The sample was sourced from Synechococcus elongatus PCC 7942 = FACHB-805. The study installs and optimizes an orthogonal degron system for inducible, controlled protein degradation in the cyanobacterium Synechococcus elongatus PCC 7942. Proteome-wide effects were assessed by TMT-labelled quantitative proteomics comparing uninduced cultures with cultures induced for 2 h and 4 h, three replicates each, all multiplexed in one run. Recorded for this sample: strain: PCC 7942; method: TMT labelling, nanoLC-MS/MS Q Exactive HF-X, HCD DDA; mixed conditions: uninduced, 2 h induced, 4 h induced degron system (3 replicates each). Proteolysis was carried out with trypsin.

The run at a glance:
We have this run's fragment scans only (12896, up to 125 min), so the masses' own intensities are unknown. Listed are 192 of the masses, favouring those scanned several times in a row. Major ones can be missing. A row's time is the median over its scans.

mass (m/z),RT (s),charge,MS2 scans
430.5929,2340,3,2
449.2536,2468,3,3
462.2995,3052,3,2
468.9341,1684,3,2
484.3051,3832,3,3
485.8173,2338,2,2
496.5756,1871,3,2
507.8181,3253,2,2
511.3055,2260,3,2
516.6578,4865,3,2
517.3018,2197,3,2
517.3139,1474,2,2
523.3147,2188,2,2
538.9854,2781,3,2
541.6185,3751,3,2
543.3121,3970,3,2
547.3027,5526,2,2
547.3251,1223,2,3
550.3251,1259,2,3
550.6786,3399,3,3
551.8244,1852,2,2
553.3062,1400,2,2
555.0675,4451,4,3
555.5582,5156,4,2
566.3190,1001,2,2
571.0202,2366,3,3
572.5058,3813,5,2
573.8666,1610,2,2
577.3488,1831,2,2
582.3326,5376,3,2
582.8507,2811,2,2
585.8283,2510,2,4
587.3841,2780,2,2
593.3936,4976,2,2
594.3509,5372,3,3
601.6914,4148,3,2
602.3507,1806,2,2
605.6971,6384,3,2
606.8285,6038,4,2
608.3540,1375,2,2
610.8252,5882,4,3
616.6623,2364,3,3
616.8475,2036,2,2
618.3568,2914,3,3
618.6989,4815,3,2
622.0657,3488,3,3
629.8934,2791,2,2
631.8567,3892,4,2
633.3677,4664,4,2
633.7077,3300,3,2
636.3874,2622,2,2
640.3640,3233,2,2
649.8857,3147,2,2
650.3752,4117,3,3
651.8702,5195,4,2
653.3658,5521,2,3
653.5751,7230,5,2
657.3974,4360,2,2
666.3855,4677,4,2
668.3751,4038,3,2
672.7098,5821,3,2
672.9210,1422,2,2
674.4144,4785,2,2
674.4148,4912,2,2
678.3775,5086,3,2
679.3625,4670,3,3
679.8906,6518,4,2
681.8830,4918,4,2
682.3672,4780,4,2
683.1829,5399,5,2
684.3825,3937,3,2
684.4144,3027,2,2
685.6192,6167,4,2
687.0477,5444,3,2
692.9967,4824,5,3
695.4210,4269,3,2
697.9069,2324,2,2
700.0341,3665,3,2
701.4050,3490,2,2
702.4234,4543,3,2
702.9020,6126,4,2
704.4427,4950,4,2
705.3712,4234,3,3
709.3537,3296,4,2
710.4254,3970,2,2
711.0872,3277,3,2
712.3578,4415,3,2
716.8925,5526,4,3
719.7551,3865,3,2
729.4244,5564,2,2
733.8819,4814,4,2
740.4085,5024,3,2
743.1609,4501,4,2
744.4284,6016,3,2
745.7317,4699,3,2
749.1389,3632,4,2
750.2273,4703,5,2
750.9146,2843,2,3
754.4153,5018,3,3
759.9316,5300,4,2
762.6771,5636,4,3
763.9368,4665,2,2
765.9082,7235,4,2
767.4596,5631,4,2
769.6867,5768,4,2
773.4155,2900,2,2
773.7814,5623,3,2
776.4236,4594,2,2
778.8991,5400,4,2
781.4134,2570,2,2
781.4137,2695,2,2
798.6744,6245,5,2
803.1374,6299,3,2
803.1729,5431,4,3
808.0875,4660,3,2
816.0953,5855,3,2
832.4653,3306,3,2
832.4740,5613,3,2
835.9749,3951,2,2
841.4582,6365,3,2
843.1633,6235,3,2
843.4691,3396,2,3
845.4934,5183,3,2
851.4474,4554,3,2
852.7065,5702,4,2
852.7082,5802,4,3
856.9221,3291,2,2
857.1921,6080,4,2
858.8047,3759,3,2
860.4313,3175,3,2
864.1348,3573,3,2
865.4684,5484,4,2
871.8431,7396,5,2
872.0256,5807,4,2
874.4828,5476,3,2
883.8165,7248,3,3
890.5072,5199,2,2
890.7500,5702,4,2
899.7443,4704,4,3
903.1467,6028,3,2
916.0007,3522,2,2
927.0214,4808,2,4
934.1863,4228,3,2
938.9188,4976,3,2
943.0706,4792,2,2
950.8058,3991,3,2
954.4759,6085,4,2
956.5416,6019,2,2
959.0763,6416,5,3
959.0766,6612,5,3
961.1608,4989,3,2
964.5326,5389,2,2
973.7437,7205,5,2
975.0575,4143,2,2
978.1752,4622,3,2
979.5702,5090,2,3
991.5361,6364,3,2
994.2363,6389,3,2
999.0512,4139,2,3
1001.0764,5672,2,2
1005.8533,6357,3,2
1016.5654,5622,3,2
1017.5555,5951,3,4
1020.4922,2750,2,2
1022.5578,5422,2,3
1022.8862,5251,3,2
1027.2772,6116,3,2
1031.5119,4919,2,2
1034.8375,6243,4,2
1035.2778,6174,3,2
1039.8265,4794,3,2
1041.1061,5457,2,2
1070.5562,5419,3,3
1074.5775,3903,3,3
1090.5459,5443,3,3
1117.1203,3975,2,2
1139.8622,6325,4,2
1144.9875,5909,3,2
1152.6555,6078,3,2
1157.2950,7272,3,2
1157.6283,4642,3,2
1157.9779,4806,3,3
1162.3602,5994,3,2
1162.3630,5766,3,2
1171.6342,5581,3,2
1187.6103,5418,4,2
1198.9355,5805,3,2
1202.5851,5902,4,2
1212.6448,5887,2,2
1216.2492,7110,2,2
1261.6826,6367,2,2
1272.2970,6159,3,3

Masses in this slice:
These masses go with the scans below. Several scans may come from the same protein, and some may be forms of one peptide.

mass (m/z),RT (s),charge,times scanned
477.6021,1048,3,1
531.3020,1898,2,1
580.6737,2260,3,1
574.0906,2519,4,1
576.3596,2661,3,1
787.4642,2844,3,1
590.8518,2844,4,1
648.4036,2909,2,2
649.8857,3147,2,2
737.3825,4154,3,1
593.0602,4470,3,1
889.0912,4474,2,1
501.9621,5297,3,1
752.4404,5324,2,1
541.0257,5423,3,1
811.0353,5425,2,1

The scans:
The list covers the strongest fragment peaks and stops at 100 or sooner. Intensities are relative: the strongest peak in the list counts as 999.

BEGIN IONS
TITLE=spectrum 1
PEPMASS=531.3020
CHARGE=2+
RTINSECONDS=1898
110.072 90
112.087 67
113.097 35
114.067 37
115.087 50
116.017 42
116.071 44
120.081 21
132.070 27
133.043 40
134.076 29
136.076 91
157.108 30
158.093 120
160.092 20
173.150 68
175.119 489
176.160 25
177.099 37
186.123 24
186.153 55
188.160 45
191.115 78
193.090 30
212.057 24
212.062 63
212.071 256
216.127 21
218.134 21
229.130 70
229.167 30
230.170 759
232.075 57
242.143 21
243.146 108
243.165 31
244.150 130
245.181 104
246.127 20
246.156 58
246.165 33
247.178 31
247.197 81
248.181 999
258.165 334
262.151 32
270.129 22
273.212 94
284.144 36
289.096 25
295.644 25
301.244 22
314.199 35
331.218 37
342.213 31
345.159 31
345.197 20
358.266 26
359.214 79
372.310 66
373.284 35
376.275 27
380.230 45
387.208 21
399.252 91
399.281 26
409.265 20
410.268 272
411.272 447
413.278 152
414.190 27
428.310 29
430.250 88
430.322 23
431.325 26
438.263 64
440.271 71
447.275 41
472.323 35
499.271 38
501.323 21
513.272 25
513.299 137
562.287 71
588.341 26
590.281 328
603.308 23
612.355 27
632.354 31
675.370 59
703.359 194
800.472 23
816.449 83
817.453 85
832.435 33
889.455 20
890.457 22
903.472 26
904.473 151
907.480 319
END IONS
Rank 1: [TMT6plex]-EAC[Carbamidomethyl]ILAR [99%]
From: DNA-directed RNA polymerase subunit beta' (rpoC2, Q31N15)
Annotated peaks:
m/z 175.119: y1
m/z 246.156: y2
m/z 472.323: y4
m/z 632.354: y5
m/z 359.214: b1
m/z 430.250: b2
m/z 590.281: b3
m/z 703.359: b4
m/z 816.449: b5
m/z 157.108: y1-H2O
m/z 158.093: y1-NH3
m/z 229.130: y2-NH3
m/z 342.213: y3-NH3
m/z 331.218: a1
m/z 562.287: a3
m/z 675.370: a4
m/z 112.087: imm(R-NH3)
m/z 133.043: imm(C(cam))
m/z 230.170: intact tag
m/z 817.453: b5 isotope

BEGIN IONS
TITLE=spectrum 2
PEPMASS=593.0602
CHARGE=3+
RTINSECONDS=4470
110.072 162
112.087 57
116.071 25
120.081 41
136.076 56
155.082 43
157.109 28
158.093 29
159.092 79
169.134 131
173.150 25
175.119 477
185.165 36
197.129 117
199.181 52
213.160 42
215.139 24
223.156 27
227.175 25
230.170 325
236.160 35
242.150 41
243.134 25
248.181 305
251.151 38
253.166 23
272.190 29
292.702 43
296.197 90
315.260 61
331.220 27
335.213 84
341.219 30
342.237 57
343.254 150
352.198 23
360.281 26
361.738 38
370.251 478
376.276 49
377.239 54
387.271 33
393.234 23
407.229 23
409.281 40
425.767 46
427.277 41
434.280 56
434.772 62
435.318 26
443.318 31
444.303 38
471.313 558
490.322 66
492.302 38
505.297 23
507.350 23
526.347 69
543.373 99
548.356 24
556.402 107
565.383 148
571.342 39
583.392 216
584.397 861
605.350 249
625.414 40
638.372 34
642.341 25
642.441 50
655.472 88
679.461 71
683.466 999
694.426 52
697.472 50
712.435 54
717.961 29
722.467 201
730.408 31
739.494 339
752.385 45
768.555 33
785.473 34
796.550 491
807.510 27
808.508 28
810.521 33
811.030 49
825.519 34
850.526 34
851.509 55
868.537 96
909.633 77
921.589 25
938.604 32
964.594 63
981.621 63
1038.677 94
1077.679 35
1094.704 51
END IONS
Rank 1: [TMT6plex]-LQLVIIEPVVIRR [99%]
From: DNA-directed RNA polymerase subunit beta' (rpoC2, Q31N15)
Annotated peaks:
m/z 175.119: y1
m/z 331.220: y2
m/z 444.303: y3
m/z 543.373: y4
m/z 272.190: y4++
m/z 642.441: y5
m/z 739.494: y6
m/z 370.251: y6++
m/z 868.537: y7
m/z 434.772: y7++
m/z 981.621: y8
m/z 1094.704: y9
m/z 717.961: y12++
m/z 343.254: b1
m/z 471.313: b2
m/z 584.397: b3
m/z 683.466: b4
m/z 796.550: b5
m/z 909.633: b6
m/z 1038.677: b7
m/z 157.109: y1-H2O
m/z 158.093: y1-NH3
m/z 427.277: y3-NH3
m/z 526.347: y4-NH3
m/z 625.414: y5-NH3
m/z 722.467: y6-NH3
m/z 361.738: y6-NH3++
m/z 850.526: y7-H2O
m/z 851.509: y7-NH3
m/z 425.767: y7-H2O++
m/z 964.594: y8-NH3
m/z 1077.679: y9-NH3
m/z 315.260: a1
m/z 443.318: a2
m/z 556.402: a3
m/z 655.472: a4
m/z 768.555: a5
m/z 169.134: PV-CO internal
m/z 185.165: LV-CO internal
m/z 197.129: PV internal
m/z 199.181: II-CO internal
m/z 213.160: LV internal
m/z 215.139: IE-CO internal
m/z 227.175: II internal
m/z 242.150: QL internal
m/z 243.134: IE internal
m/z 296.197: PVV internal
m/z 341.219: QLV internal
m/z 409.281: PVVI internal
m/z 565.383: PVVIR internal
m/z 112.087: imm(R-NH3)
m/z 230.170: intact tag

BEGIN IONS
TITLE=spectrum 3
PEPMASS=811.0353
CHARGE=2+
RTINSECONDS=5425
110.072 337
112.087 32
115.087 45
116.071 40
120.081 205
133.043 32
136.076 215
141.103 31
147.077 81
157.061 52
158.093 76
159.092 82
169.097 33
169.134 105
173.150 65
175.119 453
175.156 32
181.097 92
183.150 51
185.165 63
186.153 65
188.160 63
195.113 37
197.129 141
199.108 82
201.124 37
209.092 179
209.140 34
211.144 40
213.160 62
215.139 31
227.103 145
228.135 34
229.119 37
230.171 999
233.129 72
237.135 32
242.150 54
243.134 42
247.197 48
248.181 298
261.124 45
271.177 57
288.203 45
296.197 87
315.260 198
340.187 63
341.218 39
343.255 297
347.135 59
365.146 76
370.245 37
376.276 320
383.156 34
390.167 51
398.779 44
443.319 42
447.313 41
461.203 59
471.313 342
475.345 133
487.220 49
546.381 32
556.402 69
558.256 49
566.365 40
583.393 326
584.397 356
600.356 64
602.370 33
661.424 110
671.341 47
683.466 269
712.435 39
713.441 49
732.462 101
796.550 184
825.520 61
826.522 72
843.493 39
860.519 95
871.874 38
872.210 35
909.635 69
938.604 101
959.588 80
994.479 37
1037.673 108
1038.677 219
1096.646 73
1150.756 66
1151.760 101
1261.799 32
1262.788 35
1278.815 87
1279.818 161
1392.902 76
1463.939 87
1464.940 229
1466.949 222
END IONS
Against scan 2, the neutral mass is about 156.10 Da lighter. Shared peaks include scan 2's b1, b2, b3, b4, b5, b6, b7 and y1. Shifted by that mass: that scan's y3 to 288.203 (y2 here), y6 to 583.393 (y5 here), y7 to 712.435 (y6 here), y8 to 825.520 (y7 here), y9 to 938.604 (y8 here).
Rank 1: [TMT6plex]-LQLVIIEPVVIR [99%]
From: DNA-directed RNA polymerase subunit beta' (rpoC2, Q31N15)
Annotated peaks:
m/z 175.119: y1
m/z 288.203: y2
m/z 583.393: y5
m/z 712.435: y6
m/z 825.520: y7
m/z 938.604: y8
m/z 1037.673: y9
m/z 1150.756: y10
m/z 1278.815: y11
m/z 343.255: b1
m/z 471.313: b2
m/z 584.397: b3
m/z 683.466: b4
m/z 796.550: b5
m/z 909.635: b6
m/z 1038.677: b7
m/z 158.093: y1-NH3
m/z 271.177: y2-NH3
m/z 370.245: y3-NH3
m/z 566.365: y5-NH3
m/z 1261.799: y11-NH3
m/z 315.260: a1
m/z 443.319: a2
m/z 556.402: a3
m/z 296.197: PVV internal
m/z 340.187: IEP internal
m/z 341.218: QLV internal
m/z 112.087: imm(R-NH3)
m/z 230.171: intact tag

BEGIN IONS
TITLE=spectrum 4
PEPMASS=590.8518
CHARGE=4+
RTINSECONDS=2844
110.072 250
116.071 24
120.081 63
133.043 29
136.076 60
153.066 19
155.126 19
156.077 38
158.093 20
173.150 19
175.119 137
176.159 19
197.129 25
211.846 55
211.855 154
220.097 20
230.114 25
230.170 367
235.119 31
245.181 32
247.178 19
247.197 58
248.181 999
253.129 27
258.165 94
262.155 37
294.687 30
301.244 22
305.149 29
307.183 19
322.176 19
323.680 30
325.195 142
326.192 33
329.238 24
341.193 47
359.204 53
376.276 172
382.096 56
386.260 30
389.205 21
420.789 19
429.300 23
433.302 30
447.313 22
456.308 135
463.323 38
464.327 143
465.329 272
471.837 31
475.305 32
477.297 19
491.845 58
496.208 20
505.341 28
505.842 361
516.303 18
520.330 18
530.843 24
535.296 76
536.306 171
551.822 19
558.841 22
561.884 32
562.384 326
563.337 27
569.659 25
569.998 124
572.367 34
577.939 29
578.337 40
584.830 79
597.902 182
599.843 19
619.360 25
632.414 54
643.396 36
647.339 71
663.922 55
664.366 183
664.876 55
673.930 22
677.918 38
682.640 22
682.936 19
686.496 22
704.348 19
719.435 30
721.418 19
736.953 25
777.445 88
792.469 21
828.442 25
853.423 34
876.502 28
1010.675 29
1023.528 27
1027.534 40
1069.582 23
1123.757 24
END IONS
Rank 1: [TMT6plex]-VK[TMT6plex]PGAVIAC[Carbamidomethyl]TQIQC[Carbamidomethyl]K[TMT6plex] [99%]
From: DNA-directed RNA polymerase subunit beta' (rpoC2, Q31N15)
Annotated peaks:
m/z 376.276: y1
m/z 536.306: y2
m/z 664.366: y3
m/z 777.445: y4
m/z 329.238: b1
m/z 686.496: b2
m/z 420.789: b4++
m/z 456.308: b5++
m/z 1010.675: b6
m/z 505.842: b6++
m/z 1123.757: b7
m/z 562.384: b7++
m/z 597.902: b8++
m/z 677.918: b9++
m/z 792.469: b11++
m/z 647.339: y3-NH3
m/z 719.435: b10-H2O++
m/z 301.244: a1
m/z 133.043: imm(C(cam))
m/z 230.170: intact tag

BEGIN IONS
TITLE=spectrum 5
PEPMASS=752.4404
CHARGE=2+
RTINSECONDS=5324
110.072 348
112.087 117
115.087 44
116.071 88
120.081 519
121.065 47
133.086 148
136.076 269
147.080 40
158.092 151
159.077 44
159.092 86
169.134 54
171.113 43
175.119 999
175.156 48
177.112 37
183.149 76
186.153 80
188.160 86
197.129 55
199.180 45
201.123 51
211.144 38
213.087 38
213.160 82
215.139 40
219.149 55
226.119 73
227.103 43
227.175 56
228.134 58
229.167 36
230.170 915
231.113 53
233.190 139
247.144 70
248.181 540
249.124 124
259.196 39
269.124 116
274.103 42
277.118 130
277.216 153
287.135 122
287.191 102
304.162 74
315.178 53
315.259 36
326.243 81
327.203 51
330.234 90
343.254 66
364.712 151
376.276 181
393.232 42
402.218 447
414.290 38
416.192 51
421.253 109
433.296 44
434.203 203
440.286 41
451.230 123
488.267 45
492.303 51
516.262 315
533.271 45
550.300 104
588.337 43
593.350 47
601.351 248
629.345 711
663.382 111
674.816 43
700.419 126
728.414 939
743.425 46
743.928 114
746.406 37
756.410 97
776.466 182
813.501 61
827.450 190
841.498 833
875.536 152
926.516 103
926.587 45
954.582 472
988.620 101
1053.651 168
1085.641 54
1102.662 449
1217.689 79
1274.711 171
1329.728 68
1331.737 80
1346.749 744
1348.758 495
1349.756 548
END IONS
Rank 1: [TMT6plex]-GDNLVLLVFER [99%]
From: DNA-directed RNA polymerase subunit beta' (rpoC2, Q31N15)
Annotated peaks:
m/z 175.119: y1
m/z 304.162: y2
m/z 451.230: y3
m/z 550.300: y4
m/z 663.382: y5
m/z 776.466: y6
m/z 875.536: y7
m/z 988.620: y8
m/z 1102.662: y9
m/z 1217.689: y10
m/z 287.191: b1
m/z 402.218: b2
m/z 516.262: b3
m/z 629.345: b4
m/z 728.414: b5
m/z 841.498: b6
m/z 954.582: b7
m/z 1053.651: b8
m/z 158.092: y1-NH3
m/z 287.135: y2-NH3
m/z 434.203: y3-NH3
m/z 533.271: y4-NH3
m/z 1085.641: y9-NH3
m/z 259.196: a1
m/z 488.267: a3
m/z 601.351: a4
m/z 700.419: a5
m/z 813.501: a6
m/z 926.587: a7
m/z 743.928: p-NH3++
m/z 199.180: LL-CO internal
m/z 213.160: LV internal
m/z 219.149: VF-CO internal
m/z 227.175: LL internal
m/z 228.134: NL internal
m/z 247.144: VF internal
m/z 249.124: FE-CO internal
m/z 277.118: FE internal
m/z 326.243: LVL internal
m/z 327.203: NLV internal
m/z 440.286: NLVL internal
m/z 112.087: imm(R-NH3)
m/z 120.081: imm(F)
m/z 230.170: intact tag

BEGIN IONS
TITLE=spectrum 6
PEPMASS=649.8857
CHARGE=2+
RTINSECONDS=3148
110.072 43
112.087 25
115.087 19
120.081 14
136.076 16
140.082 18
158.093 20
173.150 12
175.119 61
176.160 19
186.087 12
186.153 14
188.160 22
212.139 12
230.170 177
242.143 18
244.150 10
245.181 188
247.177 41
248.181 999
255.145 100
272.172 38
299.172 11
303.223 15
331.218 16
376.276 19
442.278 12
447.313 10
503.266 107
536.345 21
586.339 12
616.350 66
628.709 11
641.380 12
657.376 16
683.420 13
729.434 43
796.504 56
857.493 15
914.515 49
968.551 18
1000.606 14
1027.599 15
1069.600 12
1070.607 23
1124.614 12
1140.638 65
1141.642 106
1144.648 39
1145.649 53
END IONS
Rank 1: [TMT6plex]-TGDIIQGLPR [99%]
From: DNA-directed RNA polymerase subunit beta' (rpoC2, Q31N15)
Annotated peaks:
m/z 175.119: y1
m/z 272.172: y2
m/z 442.278: y4
m/z 683.420: y6
m/z 796.504: y7
m/z 968.551: y9
m/z 331.218: b1
m/z 503.266: b3
m/z 616.350: b4
m/z 729.434: b5
m/z 857.493: b6
m/z 914.515: b7
m/z 1027.599: b8
m/z 158.093: y1-NH3
m/z 255.145: y2-NH3
m/z 303.223: a1
m/z 299.172: IQG internal
m/z 112.087: imm(R-NH3)
m/z 230.170: intact tag

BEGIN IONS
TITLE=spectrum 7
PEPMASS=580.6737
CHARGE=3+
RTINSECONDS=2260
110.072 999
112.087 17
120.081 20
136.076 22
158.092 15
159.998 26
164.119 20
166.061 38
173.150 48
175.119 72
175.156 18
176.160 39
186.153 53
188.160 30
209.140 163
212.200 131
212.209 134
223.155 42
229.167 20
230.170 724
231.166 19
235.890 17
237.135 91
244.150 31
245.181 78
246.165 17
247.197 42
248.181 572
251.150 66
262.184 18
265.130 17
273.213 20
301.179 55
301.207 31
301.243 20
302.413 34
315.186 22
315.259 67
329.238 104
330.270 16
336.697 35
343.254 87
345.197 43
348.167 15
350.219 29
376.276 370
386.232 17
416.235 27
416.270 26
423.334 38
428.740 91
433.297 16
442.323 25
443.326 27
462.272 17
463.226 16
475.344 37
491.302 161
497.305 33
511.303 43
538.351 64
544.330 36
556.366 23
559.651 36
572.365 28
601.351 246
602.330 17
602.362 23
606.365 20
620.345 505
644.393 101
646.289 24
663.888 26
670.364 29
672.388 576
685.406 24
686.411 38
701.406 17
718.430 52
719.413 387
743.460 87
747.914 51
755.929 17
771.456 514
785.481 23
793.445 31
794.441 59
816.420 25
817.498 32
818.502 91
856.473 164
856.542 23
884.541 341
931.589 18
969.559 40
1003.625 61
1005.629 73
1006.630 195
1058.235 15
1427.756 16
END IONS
Rank 1: [TMT6plex]-VSQGAVLHVEDK[TMT6plex] [99%]
From: DNA-directed RNA polymerase subunit beta' (rpoC2, Q31N15)
Annotated peaks:
m/z 376.276: y1
m/z 491.302: y2
m/z 620.345: y3
m/z 719.413: y4
m/z 856.473: y5
m/z 428.740: y5++
m/z 969.559: y6
m/z 329.238: b1
m/z 416.270: b2
m/z 544.330: b3
m/z 601.351: b4
m/z 672.388: b5
m/z 771.456: b6
m/z 884.541: b7
m/z 511.303: b8++
m/z 602.330: y3-H2O
m/z 701.406: y4-H2O
m/z 301.243: a1
m/z 644.393: a5
m/z 743.460: a6
m/z 856.542: a7
m/z 209.140: HV-CO internal
m/z 223.155: LH-CO internal
m/z 237.135: HV internal
m/z 251.150: LH internal
m/z 350.219: VLH internal
m/z 110.072: imm(H)
m/z 230.170: intact tag

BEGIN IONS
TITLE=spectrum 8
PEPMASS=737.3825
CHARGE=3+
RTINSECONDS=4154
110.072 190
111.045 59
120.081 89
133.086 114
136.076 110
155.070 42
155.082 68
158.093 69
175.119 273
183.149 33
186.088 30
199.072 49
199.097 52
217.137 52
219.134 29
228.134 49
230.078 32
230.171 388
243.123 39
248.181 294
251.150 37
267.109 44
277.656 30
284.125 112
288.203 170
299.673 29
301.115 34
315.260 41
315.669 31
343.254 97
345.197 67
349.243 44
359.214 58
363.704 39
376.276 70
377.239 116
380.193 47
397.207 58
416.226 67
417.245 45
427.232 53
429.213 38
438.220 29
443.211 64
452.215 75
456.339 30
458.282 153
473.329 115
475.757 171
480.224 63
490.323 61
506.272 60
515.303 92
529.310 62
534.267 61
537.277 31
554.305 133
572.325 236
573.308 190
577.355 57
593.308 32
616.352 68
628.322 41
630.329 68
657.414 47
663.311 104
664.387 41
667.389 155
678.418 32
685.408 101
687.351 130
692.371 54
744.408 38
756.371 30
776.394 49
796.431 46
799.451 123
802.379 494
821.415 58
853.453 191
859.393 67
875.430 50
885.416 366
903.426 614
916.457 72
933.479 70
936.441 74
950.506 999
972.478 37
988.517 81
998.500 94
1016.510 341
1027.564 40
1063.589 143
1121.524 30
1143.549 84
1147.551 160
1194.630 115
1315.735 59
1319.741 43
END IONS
Rank 1: [TMT6plex]-IDDGGDTIMLPGELHELR [99%]
From: DNA-directed RNA polymerase subunit beta' (rpoC2, Q31N15)
Annotated peaks:
m/z 175.119: y1
m/z 288.203: y2
m/z 417.245: y3
m/z 554.305: y4
m/z 277.656: y4++
m/z 667.389: y5
m/z 796.431: y6
m/z 853.453: y7
m/z 427.232: y7++
m/z 950.506: y8
m/z 475.757: y8++
m/z 1063.589: y9
m/z 1194.630: y10
m/z 343.254: b1
m/z 458.282: b2
m/z 573.308: b3
m/z 630.329: b4
m/z 687.351: b5
m/z 802.379: b6
m/z 903.426: b7
m/z 1016.510: b8
m/z 1147.551: b9
m/z 158.093: y1-NH3
m/z 537.277: y4-NH3
m/z 933.479: y8-NH3
m/z 885.416: b7-H2O
m/z 998.500: b8-H2O
m/z 315.260: a1
m/z 875.430: a7
m/z 988.517: a8
m/z 155.082: PG internal
m/z 230.078: DGG internal
m/z 251.150: LH internal
m/z 267.109: HE internal
m/z 284.125: PGE internal
m/z 380.193: ELH internal
m/z 397.207: LPGE internal
m/z 534.267: PGELH internal
m/z 663.311: PGELHE internal
m/z 110.072: imm(H)
m/z 230.171: intact tag
Probable second peptide in the scan: [TMT6plex]-EVNINLDNADEYIGM[Oxidation]TR (3+, m/z 738.03): y4 480.224, b3 572.325, y5 593.308, b4 685.408, y6 756.371, b5 799.451, b7 1027.564

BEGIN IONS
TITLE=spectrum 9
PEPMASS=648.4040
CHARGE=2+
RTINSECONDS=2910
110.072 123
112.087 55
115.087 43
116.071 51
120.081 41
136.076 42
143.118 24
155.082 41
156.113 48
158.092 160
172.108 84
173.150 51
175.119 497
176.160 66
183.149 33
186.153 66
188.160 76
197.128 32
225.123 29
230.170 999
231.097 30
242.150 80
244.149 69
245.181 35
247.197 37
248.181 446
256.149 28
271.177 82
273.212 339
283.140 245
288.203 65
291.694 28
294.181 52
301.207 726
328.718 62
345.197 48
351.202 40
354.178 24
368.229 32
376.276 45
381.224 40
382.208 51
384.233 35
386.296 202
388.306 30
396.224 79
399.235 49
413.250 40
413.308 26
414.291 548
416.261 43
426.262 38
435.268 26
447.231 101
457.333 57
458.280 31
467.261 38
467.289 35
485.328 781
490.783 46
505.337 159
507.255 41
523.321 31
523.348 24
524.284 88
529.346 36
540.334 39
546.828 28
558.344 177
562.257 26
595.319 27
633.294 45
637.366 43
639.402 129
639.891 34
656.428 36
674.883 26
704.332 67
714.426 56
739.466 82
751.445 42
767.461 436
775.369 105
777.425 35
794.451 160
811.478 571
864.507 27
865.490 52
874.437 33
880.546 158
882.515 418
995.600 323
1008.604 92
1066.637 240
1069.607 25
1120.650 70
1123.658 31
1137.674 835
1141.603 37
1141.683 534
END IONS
Rank 1: [TMT6plex]-AIAPGQLQLR [99%]
From: DNA-directed RNA polymerase subunit beta' (rpoC2, Q31N15)
Annotated peaks:
m/z 175.119: y1
m/z 288.203: y2
m/z 416.261: y3
m/z 529.346: y4
m/z 714.426: y6
m/z 811.478: y7
m/z 882.515: y8
m/z 995.600: y9
m/z 301.207: b1
m/z 414.291: b2
m/z 485.328: b3
m/z 639.402: b5
m/z 767.461: b6
m/z 880.546: b7
m/z 1008.604: b8
m/z 158.092: y1-NH3
m/z 271.177: y2-NH3
m/z 399.235: y3-NH3
m/z 794.451: y7-NH3
m/z 865.490: y8-NH3
m/z 273.212: a1
m/z 386.296: a2
m/z 457.333: a3
m/z 739.466: a6
m/z 639.891: p-NH3++
m/z 155.082: PG internal
m/z 242.150: QL internal
m/z 283.140: PGQ internal
m/z 354.178: APGQ internal
m/z 396.224: PGQL internal
m/z 524.284: PGQLQ internal
m/z 637.366: PGQLQL internal
m/z 112.087: imm(R-NH3)
m/z 230.170: intact tag

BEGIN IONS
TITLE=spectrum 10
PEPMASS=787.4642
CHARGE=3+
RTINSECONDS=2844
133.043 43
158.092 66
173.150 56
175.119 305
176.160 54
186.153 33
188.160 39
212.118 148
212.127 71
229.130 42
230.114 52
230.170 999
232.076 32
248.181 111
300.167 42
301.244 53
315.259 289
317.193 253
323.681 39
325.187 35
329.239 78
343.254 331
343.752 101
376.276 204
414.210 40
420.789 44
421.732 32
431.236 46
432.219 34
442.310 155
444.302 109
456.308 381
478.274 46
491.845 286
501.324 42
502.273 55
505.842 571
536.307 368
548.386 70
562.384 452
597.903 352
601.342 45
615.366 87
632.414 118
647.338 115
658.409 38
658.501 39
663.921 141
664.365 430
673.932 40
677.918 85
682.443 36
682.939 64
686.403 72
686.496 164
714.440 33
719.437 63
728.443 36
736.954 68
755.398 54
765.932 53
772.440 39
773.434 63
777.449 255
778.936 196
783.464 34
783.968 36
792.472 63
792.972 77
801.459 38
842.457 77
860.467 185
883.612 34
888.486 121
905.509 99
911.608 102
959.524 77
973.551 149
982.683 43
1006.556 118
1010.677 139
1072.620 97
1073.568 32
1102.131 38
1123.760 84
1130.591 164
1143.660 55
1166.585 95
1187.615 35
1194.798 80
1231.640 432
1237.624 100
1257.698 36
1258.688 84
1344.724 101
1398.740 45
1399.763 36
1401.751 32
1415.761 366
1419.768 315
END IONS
The same neutral mass as scan 4, in a different charge state and at about the same time. The peaks in common include that scan's b7++, b8++, b9++, b11++, y1, y2, y3 and y4.
Rank 1: [TMT6plex]-VK[TMT6plex]PGAVIAC[Carbamidomethyl]TQIQC[Carbamidomethyl]K[TMT6plex] [99%]
From: DNA-directed RNA polymerase subunit beta' (rpoC2, Q31N15)
Annotated peaks:
m/z 376.276: y1
m/z 536.307: y2
m/z 664.365: y3
m/z 777.449: y4
m/z 905.509: y5
m/z 1006.556: y6
m/z 1166.585: y7
m/z 1237.624: y8
m/z 329.239: b1
m/z 686.496: b2
m/z 343.752: b2++
m/z 420.789: b4++
m/z 911.608: b5
m/z 456.308: b5++
m/z 1010.677: b6
m/z 505.842: b6++
m/z 1123.760: b7
m/z 562.384: b7++
m/z 1194.798: b8
m/z 597.903: b8++
m/z 677.918: b9++
m/z 728.443: b10++
m/z 792.472: b11++
m/z 647.338: y3-NH3
m/z 888.486: y5-NH3
m/z 719.437: b10-H2O++
m/z 783.464: b11-H2O++
m/z 301.244: a1
m/z 658.501: a2
m/z 883.612: a5
m/z 982.683: a6
m/z 325.187: PGAV internal
m/z 133.043: imm(C(cam))
m/z 230.170: intact tag
m/z 783.968: b11-H2O++ isotope
m/z 792.972: b11++ isotope
Probable second peptide in the scan: [TMT6plex]-ITGNASSIVANAAR (2+, m/z 787.45): y1 175.119, y3 317.193, y4 431.236, b2 444.302, b3 501.324, y5 502.273, y6 601.342, b4 615.366, b5 686.403, b6 773.434, y8 801.459, b7 860.467, y10 959.524, b8 973.551, b9 1072.620, y11 1073.568, y12 1130.591, b10 1143.660, y13 1231.640, b11 1257.698

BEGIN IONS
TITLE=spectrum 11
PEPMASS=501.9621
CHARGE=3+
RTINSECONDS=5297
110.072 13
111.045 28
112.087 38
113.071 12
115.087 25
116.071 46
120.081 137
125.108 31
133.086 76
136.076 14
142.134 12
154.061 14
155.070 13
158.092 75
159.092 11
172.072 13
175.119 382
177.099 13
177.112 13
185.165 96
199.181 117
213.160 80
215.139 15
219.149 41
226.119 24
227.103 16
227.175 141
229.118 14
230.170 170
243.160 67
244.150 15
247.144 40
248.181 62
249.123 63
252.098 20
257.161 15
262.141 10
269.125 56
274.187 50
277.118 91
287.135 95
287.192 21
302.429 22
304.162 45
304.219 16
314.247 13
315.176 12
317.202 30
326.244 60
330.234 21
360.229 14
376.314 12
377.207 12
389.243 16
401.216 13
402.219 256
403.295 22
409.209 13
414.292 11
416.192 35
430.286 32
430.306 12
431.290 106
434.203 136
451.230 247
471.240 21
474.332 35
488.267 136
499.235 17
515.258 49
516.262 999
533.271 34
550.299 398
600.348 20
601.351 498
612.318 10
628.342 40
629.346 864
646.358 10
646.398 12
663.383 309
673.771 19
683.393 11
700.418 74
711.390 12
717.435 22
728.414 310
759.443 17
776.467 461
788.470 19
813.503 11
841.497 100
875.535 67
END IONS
The same neutral mass as scan 5, in a different charge state and at about the same time. Shared peaks include that scan's b6, y1, y2, y3, y4, y5, y6 and y7.
Rank 1: [TMT6plex]-GDNLVLLVFER [99%]
From: DNA-directed RNA polymerase subunit beta' (rpoC2, Q31N15)
Annotated peaks:
m/z 175.119: y1
m/z 304.162: y2
m/z 451.230: y3
m/z 226.119: y3++
m/z 550.299: y4
m/z 663.383: y5
m/z 776.467: y6
m/z 875.535: y7
m/z 287.192: b1
m/z 402.219: b2
m/z 516.262: b3
m/z 629.346: b4
m/z 728.414: b5
m/z 841.497: b6
m/z 158.092: y1-NH3
m/z 287.135: y2-NH3
m/z 434.203: y3-NH3
m/z 533.271: y4-NH3
m/z 646.358: y5-NH3
m/z 759.443: y6-NH3
m/z 600.348: y10-H2O++
m/z 499.235: b3-NH3
m/z 612.318: b4-NH3
m/z 711.390: b5-NH3
m/z 488.267: a3
m/z 601.351: a4
m/z 700.418: a5
m/z 813.503: a6
m/z 185.165: LV-CO internal
m/z 199.181: LL-CO internal
m/z 213.160: LV internal
m/z 219.149: VF-CO internal
m/z 227.175: LL internal
m/z 247.144: VF internal
m/z 249.123: FE-CO internal
m/z 277.118: FE internal
m/z 326.244: LVL internal
m/z 360.229: LVF internal
m/z 112.087: imm(R-NH3)
m/z 120.081: imm(F)
m/z 230.170: intact tag

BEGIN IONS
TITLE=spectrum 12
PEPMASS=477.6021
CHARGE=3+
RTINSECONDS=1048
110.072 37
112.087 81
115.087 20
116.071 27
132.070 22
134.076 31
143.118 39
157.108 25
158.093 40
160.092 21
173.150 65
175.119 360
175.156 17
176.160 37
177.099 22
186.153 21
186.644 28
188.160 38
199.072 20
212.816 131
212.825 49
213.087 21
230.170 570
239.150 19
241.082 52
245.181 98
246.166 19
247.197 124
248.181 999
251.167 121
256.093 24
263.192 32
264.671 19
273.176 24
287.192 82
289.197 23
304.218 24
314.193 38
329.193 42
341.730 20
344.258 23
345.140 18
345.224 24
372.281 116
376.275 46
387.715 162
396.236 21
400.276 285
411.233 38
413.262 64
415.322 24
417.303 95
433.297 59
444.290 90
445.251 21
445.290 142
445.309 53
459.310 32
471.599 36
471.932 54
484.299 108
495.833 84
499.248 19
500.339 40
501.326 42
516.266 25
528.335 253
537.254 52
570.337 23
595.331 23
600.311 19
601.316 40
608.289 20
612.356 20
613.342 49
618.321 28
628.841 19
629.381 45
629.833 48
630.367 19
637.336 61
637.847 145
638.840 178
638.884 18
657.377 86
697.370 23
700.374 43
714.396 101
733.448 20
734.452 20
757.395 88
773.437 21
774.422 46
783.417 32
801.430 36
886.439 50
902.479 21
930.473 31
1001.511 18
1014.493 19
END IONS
Rank 1: [TMT6plex]-GIQEGSEAVRR [99%]
From: DNA-directed RNA polymerase subunit beta' (rpoC2, Q31N15)
Annotated peaks:
m/z 175.119: y1
m/z 501.326: y4
m/z 251.167: y4++
m/z 630.367: y5
m/z 774.422: y7
m/z 387.715: y7++
m/z 516.266: y9++
m/z 287.192: b1
m/z 400.276: b2
m/z 528.335: b3
m/z 657.377: b4
m/z 714.396: b5
m/z 801.430: b6
m/z 930.473: b7
m/z 1001.511: b8
m/z 628.841: b10++
m/z 157.108: y1-H2O
m/z 158.093: y1-NH3
m/z 314.193: y2-NH3
m/z 413.262: y3-NH3
m/z 484.299: y4-NH3
m/z 612.356: y5-H2O
m/z 613.342: y5-NH3
m/z 700.374: y6-NH3
m/z 757.395: y7-NH3
m/z 886.439: y8-NH3
m/z 1014.493: y9-NH3
m/z 697.370: b5-NH3
m/z 783.417: b6-H2O
m/z 372.281: a2
m/z 500.339: a3
m/z 629.381: a4
m/z 773.437: a6
m/z 902.479: a7
m/z 471.599: p-H2O+++
m/z 345.140: GSEA internal
m/z 112.087: imm(R-NH3)
m/z 230.170: intact tag
m/z 471.932: p-H2O+++ isotope

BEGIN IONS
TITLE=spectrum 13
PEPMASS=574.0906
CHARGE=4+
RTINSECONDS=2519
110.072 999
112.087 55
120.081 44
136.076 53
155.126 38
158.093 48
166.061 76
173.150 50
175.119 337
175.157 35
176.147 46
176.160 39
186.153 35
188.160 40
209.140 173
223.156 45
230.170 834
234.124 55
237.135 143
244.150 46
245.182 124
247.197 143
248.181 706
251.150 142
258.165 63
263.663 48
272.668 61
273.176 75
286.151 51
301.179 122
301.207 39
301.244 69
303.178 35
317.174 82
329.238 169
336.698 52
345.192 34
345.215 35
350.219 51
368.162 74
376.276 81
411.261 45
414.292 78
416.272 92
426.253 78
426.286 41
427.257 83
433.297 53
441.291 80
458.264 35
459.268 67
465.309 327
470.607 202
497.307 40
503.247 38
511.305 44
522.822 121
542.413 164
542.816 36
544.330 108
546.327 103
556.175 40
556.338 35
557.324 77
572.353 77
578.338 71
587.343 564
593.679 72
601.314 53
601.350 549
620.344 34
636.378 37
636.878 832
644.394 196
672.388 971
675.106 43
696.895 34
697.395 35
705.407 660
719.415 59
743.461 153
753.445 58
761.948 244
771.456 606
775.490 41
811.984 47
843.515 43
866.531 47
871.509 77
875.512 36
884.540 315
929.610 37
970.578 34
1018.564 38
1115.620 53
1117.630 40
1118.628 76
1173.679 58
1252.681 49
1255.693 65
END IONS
Against scan 7, the neutral mass is about 553.33 Da heavier. The peaks in common include that scan's b1, b2, b3, b4, b5, b6, b7 and b8++. Shifted by that mass, divided by the ion's charge: that scan's y1 to 929.610 (y6 here), y3 to 1173.679 (y8 here), y5++ to 705.407 (y10++ here).
Rank 1: [TMT6plex]-VSQGAVLHVEDK[TMT6plex]GLVQR [99%]
From: DNA-directed RNA polymerase subunit beta' (rpoC2, Q31N15)
Annotated peaks:
m/z 175.119: y1
m/z 303.178: y2
m/z 572.353: y5
m/z 929.610: y6
m/z 465.309: y6++
m/z 522.822: y7++
m/z 1173.679: y8
m/z 587.343: y8++
m/z 636.878: y9++
m/z 705.407: y10++
m/z 470.607: y10+++
m/z 761.948: y11++
m/z 875.512: y14++
m/z 329.238: b1
m/z 416.272: b2
m/z 544.330: b3
m/z 601.350: b4
m/z 672.388: b5
m/z 771.456: b6
m/z 884.540: b7
m/z 511.305: b8++
m/z 593.679: b13+++
m/z 158.093: y1-NH3
m/z 286.151: y2-NH3
m/z 578.338: y8-H2O++
m/z 696.895: y10-NH3++
m/z 753.445: b6-H2O
m/z 866.531: b7-H2O
m/z 301.244: a1
m/z 644.394: a5
m/z 743.461: a6
m/z 209.140: HV-CO internal
m/z 223.156: LH-CO internal
m/z 237.135: HV internal
m/z 251.150: LH internal
m/z 350.219: VLH internal
m/z 110.072: imm(H)
m/z 112.087: imm(R-NH3)
m/z 230.170: intact tag
m/z 697.395: y10-NH3++ isotope

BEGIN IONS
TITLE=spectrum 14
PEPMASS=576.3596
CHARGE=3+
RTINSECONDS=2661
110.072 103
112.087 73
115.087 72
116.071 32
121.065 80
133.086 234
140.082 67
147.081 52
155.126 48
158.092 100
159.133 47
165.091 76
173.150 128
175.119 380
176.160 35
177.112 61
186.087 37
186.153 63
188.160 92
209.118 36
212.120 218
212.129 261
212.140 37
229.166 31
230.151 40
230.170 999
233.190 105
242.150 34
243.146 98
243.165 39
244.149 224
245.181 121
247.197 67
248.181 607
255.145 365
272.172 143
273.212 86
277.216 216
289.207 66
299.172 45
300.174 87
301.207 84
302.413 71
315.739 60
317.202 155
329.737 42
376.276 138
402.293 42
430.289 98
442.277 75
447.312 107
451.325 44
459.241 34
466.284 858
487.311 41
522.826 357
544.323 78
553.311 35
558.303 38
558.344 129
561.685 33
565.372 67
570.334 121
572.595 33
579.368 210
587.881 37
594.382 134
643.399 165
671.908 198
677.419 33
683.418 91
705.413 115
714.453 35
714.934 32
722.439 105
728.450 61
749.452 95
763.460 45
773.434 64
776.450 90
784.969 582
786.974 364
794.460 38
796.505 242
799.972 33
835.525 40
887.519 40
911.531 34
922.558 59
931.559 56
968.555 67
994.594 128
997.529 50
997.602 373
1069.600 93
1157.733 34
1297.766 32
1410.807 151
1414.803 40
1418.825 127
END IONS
Against scan 6, this peptide measures about 428.30 Da heavier. Shared peaks include that scan's y1, y2, y4, y6, y7 and y9. Moved by the same mass: scan 6's b3 to 931.559 (b5 here), b5 to 1157.733 (b7 here).
Rank 1: [TMT6plex]-AK[TMT6plex]TGDIIQGLPR [99%]
From: DNA-directed RNA polymerase subunit beta' (rpoC2, Q31N15)
Annotated peaks:
m/z 175.119: y1
m/z 272.172: y2
m/z 442.277: y4
m/z 570.334: y5
m/z 683.418: y6
m/z 796.505: y7
m/z 911.531: y8
m/z 968.555: y9
m/z 1069.600: y10
m/z 301.207: b1
m/z 329.737: b2++
m/z 931.559: b5
m/z 466.284: b5++
m/z 522.826: b6++
m/z 1157.733: b7
m/z 579.368: b7++
m/z 643.399: b8++
m/z 671.908: b9++
m/z 728.450: b10++
m/z 158.092: y1-NH3
m/z 255.145: y2-NH3
m/z 553.311: y5-NH3
m/z 705.413: y11-NH3++
m/z 273.212: a1
m/z 299.172: IQG internal
m/z 112.087: imm(R-NH3)
m/z 230.170: intact tag

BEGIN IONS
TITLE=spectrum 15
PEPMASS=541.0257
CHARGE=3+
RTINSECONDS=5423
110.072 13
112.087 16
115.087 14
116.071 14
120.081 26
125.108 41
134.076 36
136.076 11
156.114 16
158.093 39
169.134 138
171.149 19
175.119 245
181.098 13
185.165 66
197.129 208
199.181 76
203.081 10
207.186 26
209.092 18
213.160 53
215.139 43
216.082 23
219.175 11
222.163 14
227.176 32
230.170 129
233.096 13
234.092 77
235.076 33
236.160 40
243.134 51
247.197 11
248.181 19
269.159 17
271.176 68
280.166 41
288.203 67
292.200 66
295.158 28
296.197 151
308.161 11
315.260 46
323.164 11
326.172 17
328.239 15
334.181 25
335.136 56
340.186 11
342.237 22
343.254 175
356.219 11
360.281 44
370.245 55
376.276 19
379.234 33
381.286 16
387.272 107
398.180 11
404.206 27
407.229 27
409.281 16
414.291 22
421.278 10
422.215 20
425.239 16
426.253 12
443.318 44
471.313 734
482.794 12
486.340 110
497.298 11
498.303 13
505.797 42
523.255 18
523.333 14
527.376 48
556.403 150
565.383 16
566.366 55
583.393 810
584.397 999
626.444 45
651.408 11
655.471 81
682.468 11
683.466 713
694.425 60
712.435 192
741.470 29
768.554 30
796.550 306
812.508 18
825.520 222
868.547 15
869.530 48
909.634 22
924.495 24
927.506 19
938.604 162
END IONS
The same neutral mass as scan 3, at another charge and at about the same time. Shared peaks include scan 3's b5, b6, y1, y2, y5, y6, y7 and y8.
Rank 1: [TMT6plex]-LQLVIIEPVVIR [99%]
From: DNA-directed RNA polymerase subunit beta' (rpoC2, Q31N15)
Annotated peaks:
m/z 175.119: y1
m/z 288.203: y2
m/z 387.272: y3
m/z 486.340: y4
m/z 583.393: y5
m/z 292.200: y5++
m/z 712.435: y6
m/z 825.520: y7
m/z 938.604: y8
m/z 343.254: b1
m/z 471.313: b2
m/z 584.397: b3
m/z 683.466: b4
m/z 796.550: b5
m/z 909.634: b6
m/z 158.093: y1-NH3
m/z 271.176: y2-NH3
m/z 370.245: y3-NH3
m/z 566.366: y5-NH3
m/z 694.425: y6-H2O
m/z 315.260: a1
m/z 443.318: a2
m/z 556.403: a3
m/z 655.471: a4
m/z 768.554: a5
m/z 169.134: PV-CO internal
m/z 185.165: LV-CO internal
m/z 197.129: PV internal
m/z 199.181: II-CO internal
m/z 213.160: LV internal
m/z 215.139: IE-CO internal
m/z 227.176: II internal
m/z 243.134: IE internal
m/z 296.197: PVV internal
m/z 308.161: EPV-H2O internal
m/z 326.172: EPV internal
m/z 340.186: IEP internal
m/z 356.219: IIE internal
m/z 409.281: PVVI internal
m/z 425.239: EPVV internal
m/z 112.087: imm(R-NH3)
m/z 230.170: intact tag

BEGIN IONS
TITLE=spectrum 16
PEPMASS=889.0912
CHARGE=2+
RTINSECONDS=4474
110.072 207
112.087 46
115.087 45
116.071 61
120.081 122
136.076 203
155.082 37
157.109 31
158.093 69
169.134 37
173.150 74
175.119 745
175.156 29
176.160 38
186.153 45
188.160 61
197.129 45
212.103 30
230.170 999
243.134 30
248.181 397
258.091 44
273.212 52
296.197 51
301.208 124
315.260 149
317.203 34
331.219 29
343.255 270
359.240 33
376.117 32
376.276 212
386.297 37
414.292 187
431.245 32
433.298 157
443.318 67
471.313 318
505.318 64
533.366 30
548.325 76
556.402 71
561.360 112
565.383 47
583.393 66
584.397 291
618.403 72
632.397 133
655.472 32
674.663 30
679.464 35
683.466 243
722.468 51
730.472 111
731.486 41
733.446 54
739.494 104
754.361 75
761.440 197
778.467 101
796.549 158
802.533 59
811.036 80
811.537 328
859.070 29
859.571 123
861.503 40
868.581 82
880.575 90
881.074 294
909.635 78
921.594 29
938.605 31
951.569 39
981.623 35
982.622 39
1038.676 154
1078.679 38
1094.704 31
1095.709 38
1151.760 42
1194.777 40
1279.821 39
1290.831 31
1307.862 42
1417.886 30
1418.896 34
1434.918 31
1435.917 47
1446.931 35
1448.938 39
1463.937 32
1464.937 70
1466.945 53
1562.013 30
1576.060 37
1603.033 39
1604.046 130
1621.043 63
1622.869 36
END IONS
The same neutral mass as scan 2, in a different charge state and at about the same time. Recurring here: scan 2's b5, b6, b7, y1, y2, y6, y8 and y9.
Rank 1: [TMT6plex]-LQLVIIEPVVIRR [99%]
From: DNA-directed RNA polymerase subunit beta' (rpoC2, Q31N15)
Annotated peaks:
m/z 175.119: y1
m/z 331.219: y2
m/z 739.494: y6
m/z 981.623: y8
m/z 1094.704: y9
m/z 1434.918: y12
m/z 343.255: b1
m/z 471.313: b2
m/z 584.397: b3
m/z 683.466: b4
m/z 796.549: b5
m/z 909.635: b6
m/z 1038.676: b7
m/z 157.109: y1-H2O
m/z 158.093: y1-NH3
m/z 722.468: y6-NH3
m/z 1417.886: y12-NH3
m/z 315.260: a1
m/z 443.318: a2
m/z 556.402: a3
m/z 655.472: a4
m/z 880.575: p-NH3++
m/z 296.197: PVV internal
m/z 565.383: PVVIR internal
m/z 112.087: imm(R-NH3)
m/z 230.170: intact tag
m/z 982.622: y8 isotope
m/z 1095.709: y9 isotope
m/z 1418.896: y12-NH3 isotope
m/z 1435.917: y12 isotope

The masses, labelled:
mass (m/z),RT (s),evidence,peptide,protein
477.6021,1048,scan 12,[TMT6plex]-GIQEGSEAVRR,rpoC2
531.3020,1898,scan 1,[TMT6plex]-EAC[Carbamidomethyl]ILAR,rpoC2
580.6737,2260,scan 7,[TMT6plex]-VSQGAVLHVEDK[TMT6plex],rpoC2
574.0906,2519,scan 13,[TMT6plex]-VSQGAVLHVEDK[TMT6plex]GLVQR,rpoC2
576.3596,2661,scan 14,[TMT6plex]-AK[TMT6plex]TGDIIQGLPR,rpoC2
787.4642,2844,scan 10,[TMT6plex]-VK[TMT6plex]PGAVIAC[Carbamidomethyl]TQIQC[Carbamidomethyl]K[TMT6plex],rpoC2
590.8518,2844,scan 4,[TMT6plex]-VK[TMT6plex]PGAVIAC[Carbamidomethyl]TQIQC[Carbamidomethyl]K[TMT6plex],rpoC2
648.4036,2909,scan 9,[TMT6plex]-AIAPGQLQLR,rpoC2
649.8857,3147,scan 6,[TMT6plex]-TGDIIQGLPR,rpoC2
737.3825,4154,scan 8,[TMT6plex]-IDDGGDTIMLPGELHELR,rpoC2
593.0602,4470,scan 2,[TMT6plex]-LQLVIIEPVVIRR,rpoC2
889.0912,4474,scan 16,[TMT6plex]-LQLVIIEPVVIRR,rpoC2
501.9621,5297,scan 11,[TMT6plex]-GDNLVLLVFER,rpoC2
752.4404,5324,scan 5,[TMT6plex]-GDNLVLLVFER,rpoC2
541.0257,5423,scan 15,[TMT6plex]-LQLVIIEPVVIR,rpoC2
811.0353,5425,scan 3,[TMT6plex]-LQLVIIEPVVIR,rpoC2

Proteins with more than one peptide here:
- Scans 1, 2, 3, 4, 5, 6, 7, 8, 9, 10, 11, 12, 13, 14, 15 and 16: 12 peptides of DNA-directed RNA polymerase subunit beta' (rpoC2, Q31N15). These scans cover residues 828-840, 863-877, 884-894, 942-951, 958-997, 1009-1015 and 1139-1156 of its 1318 residues.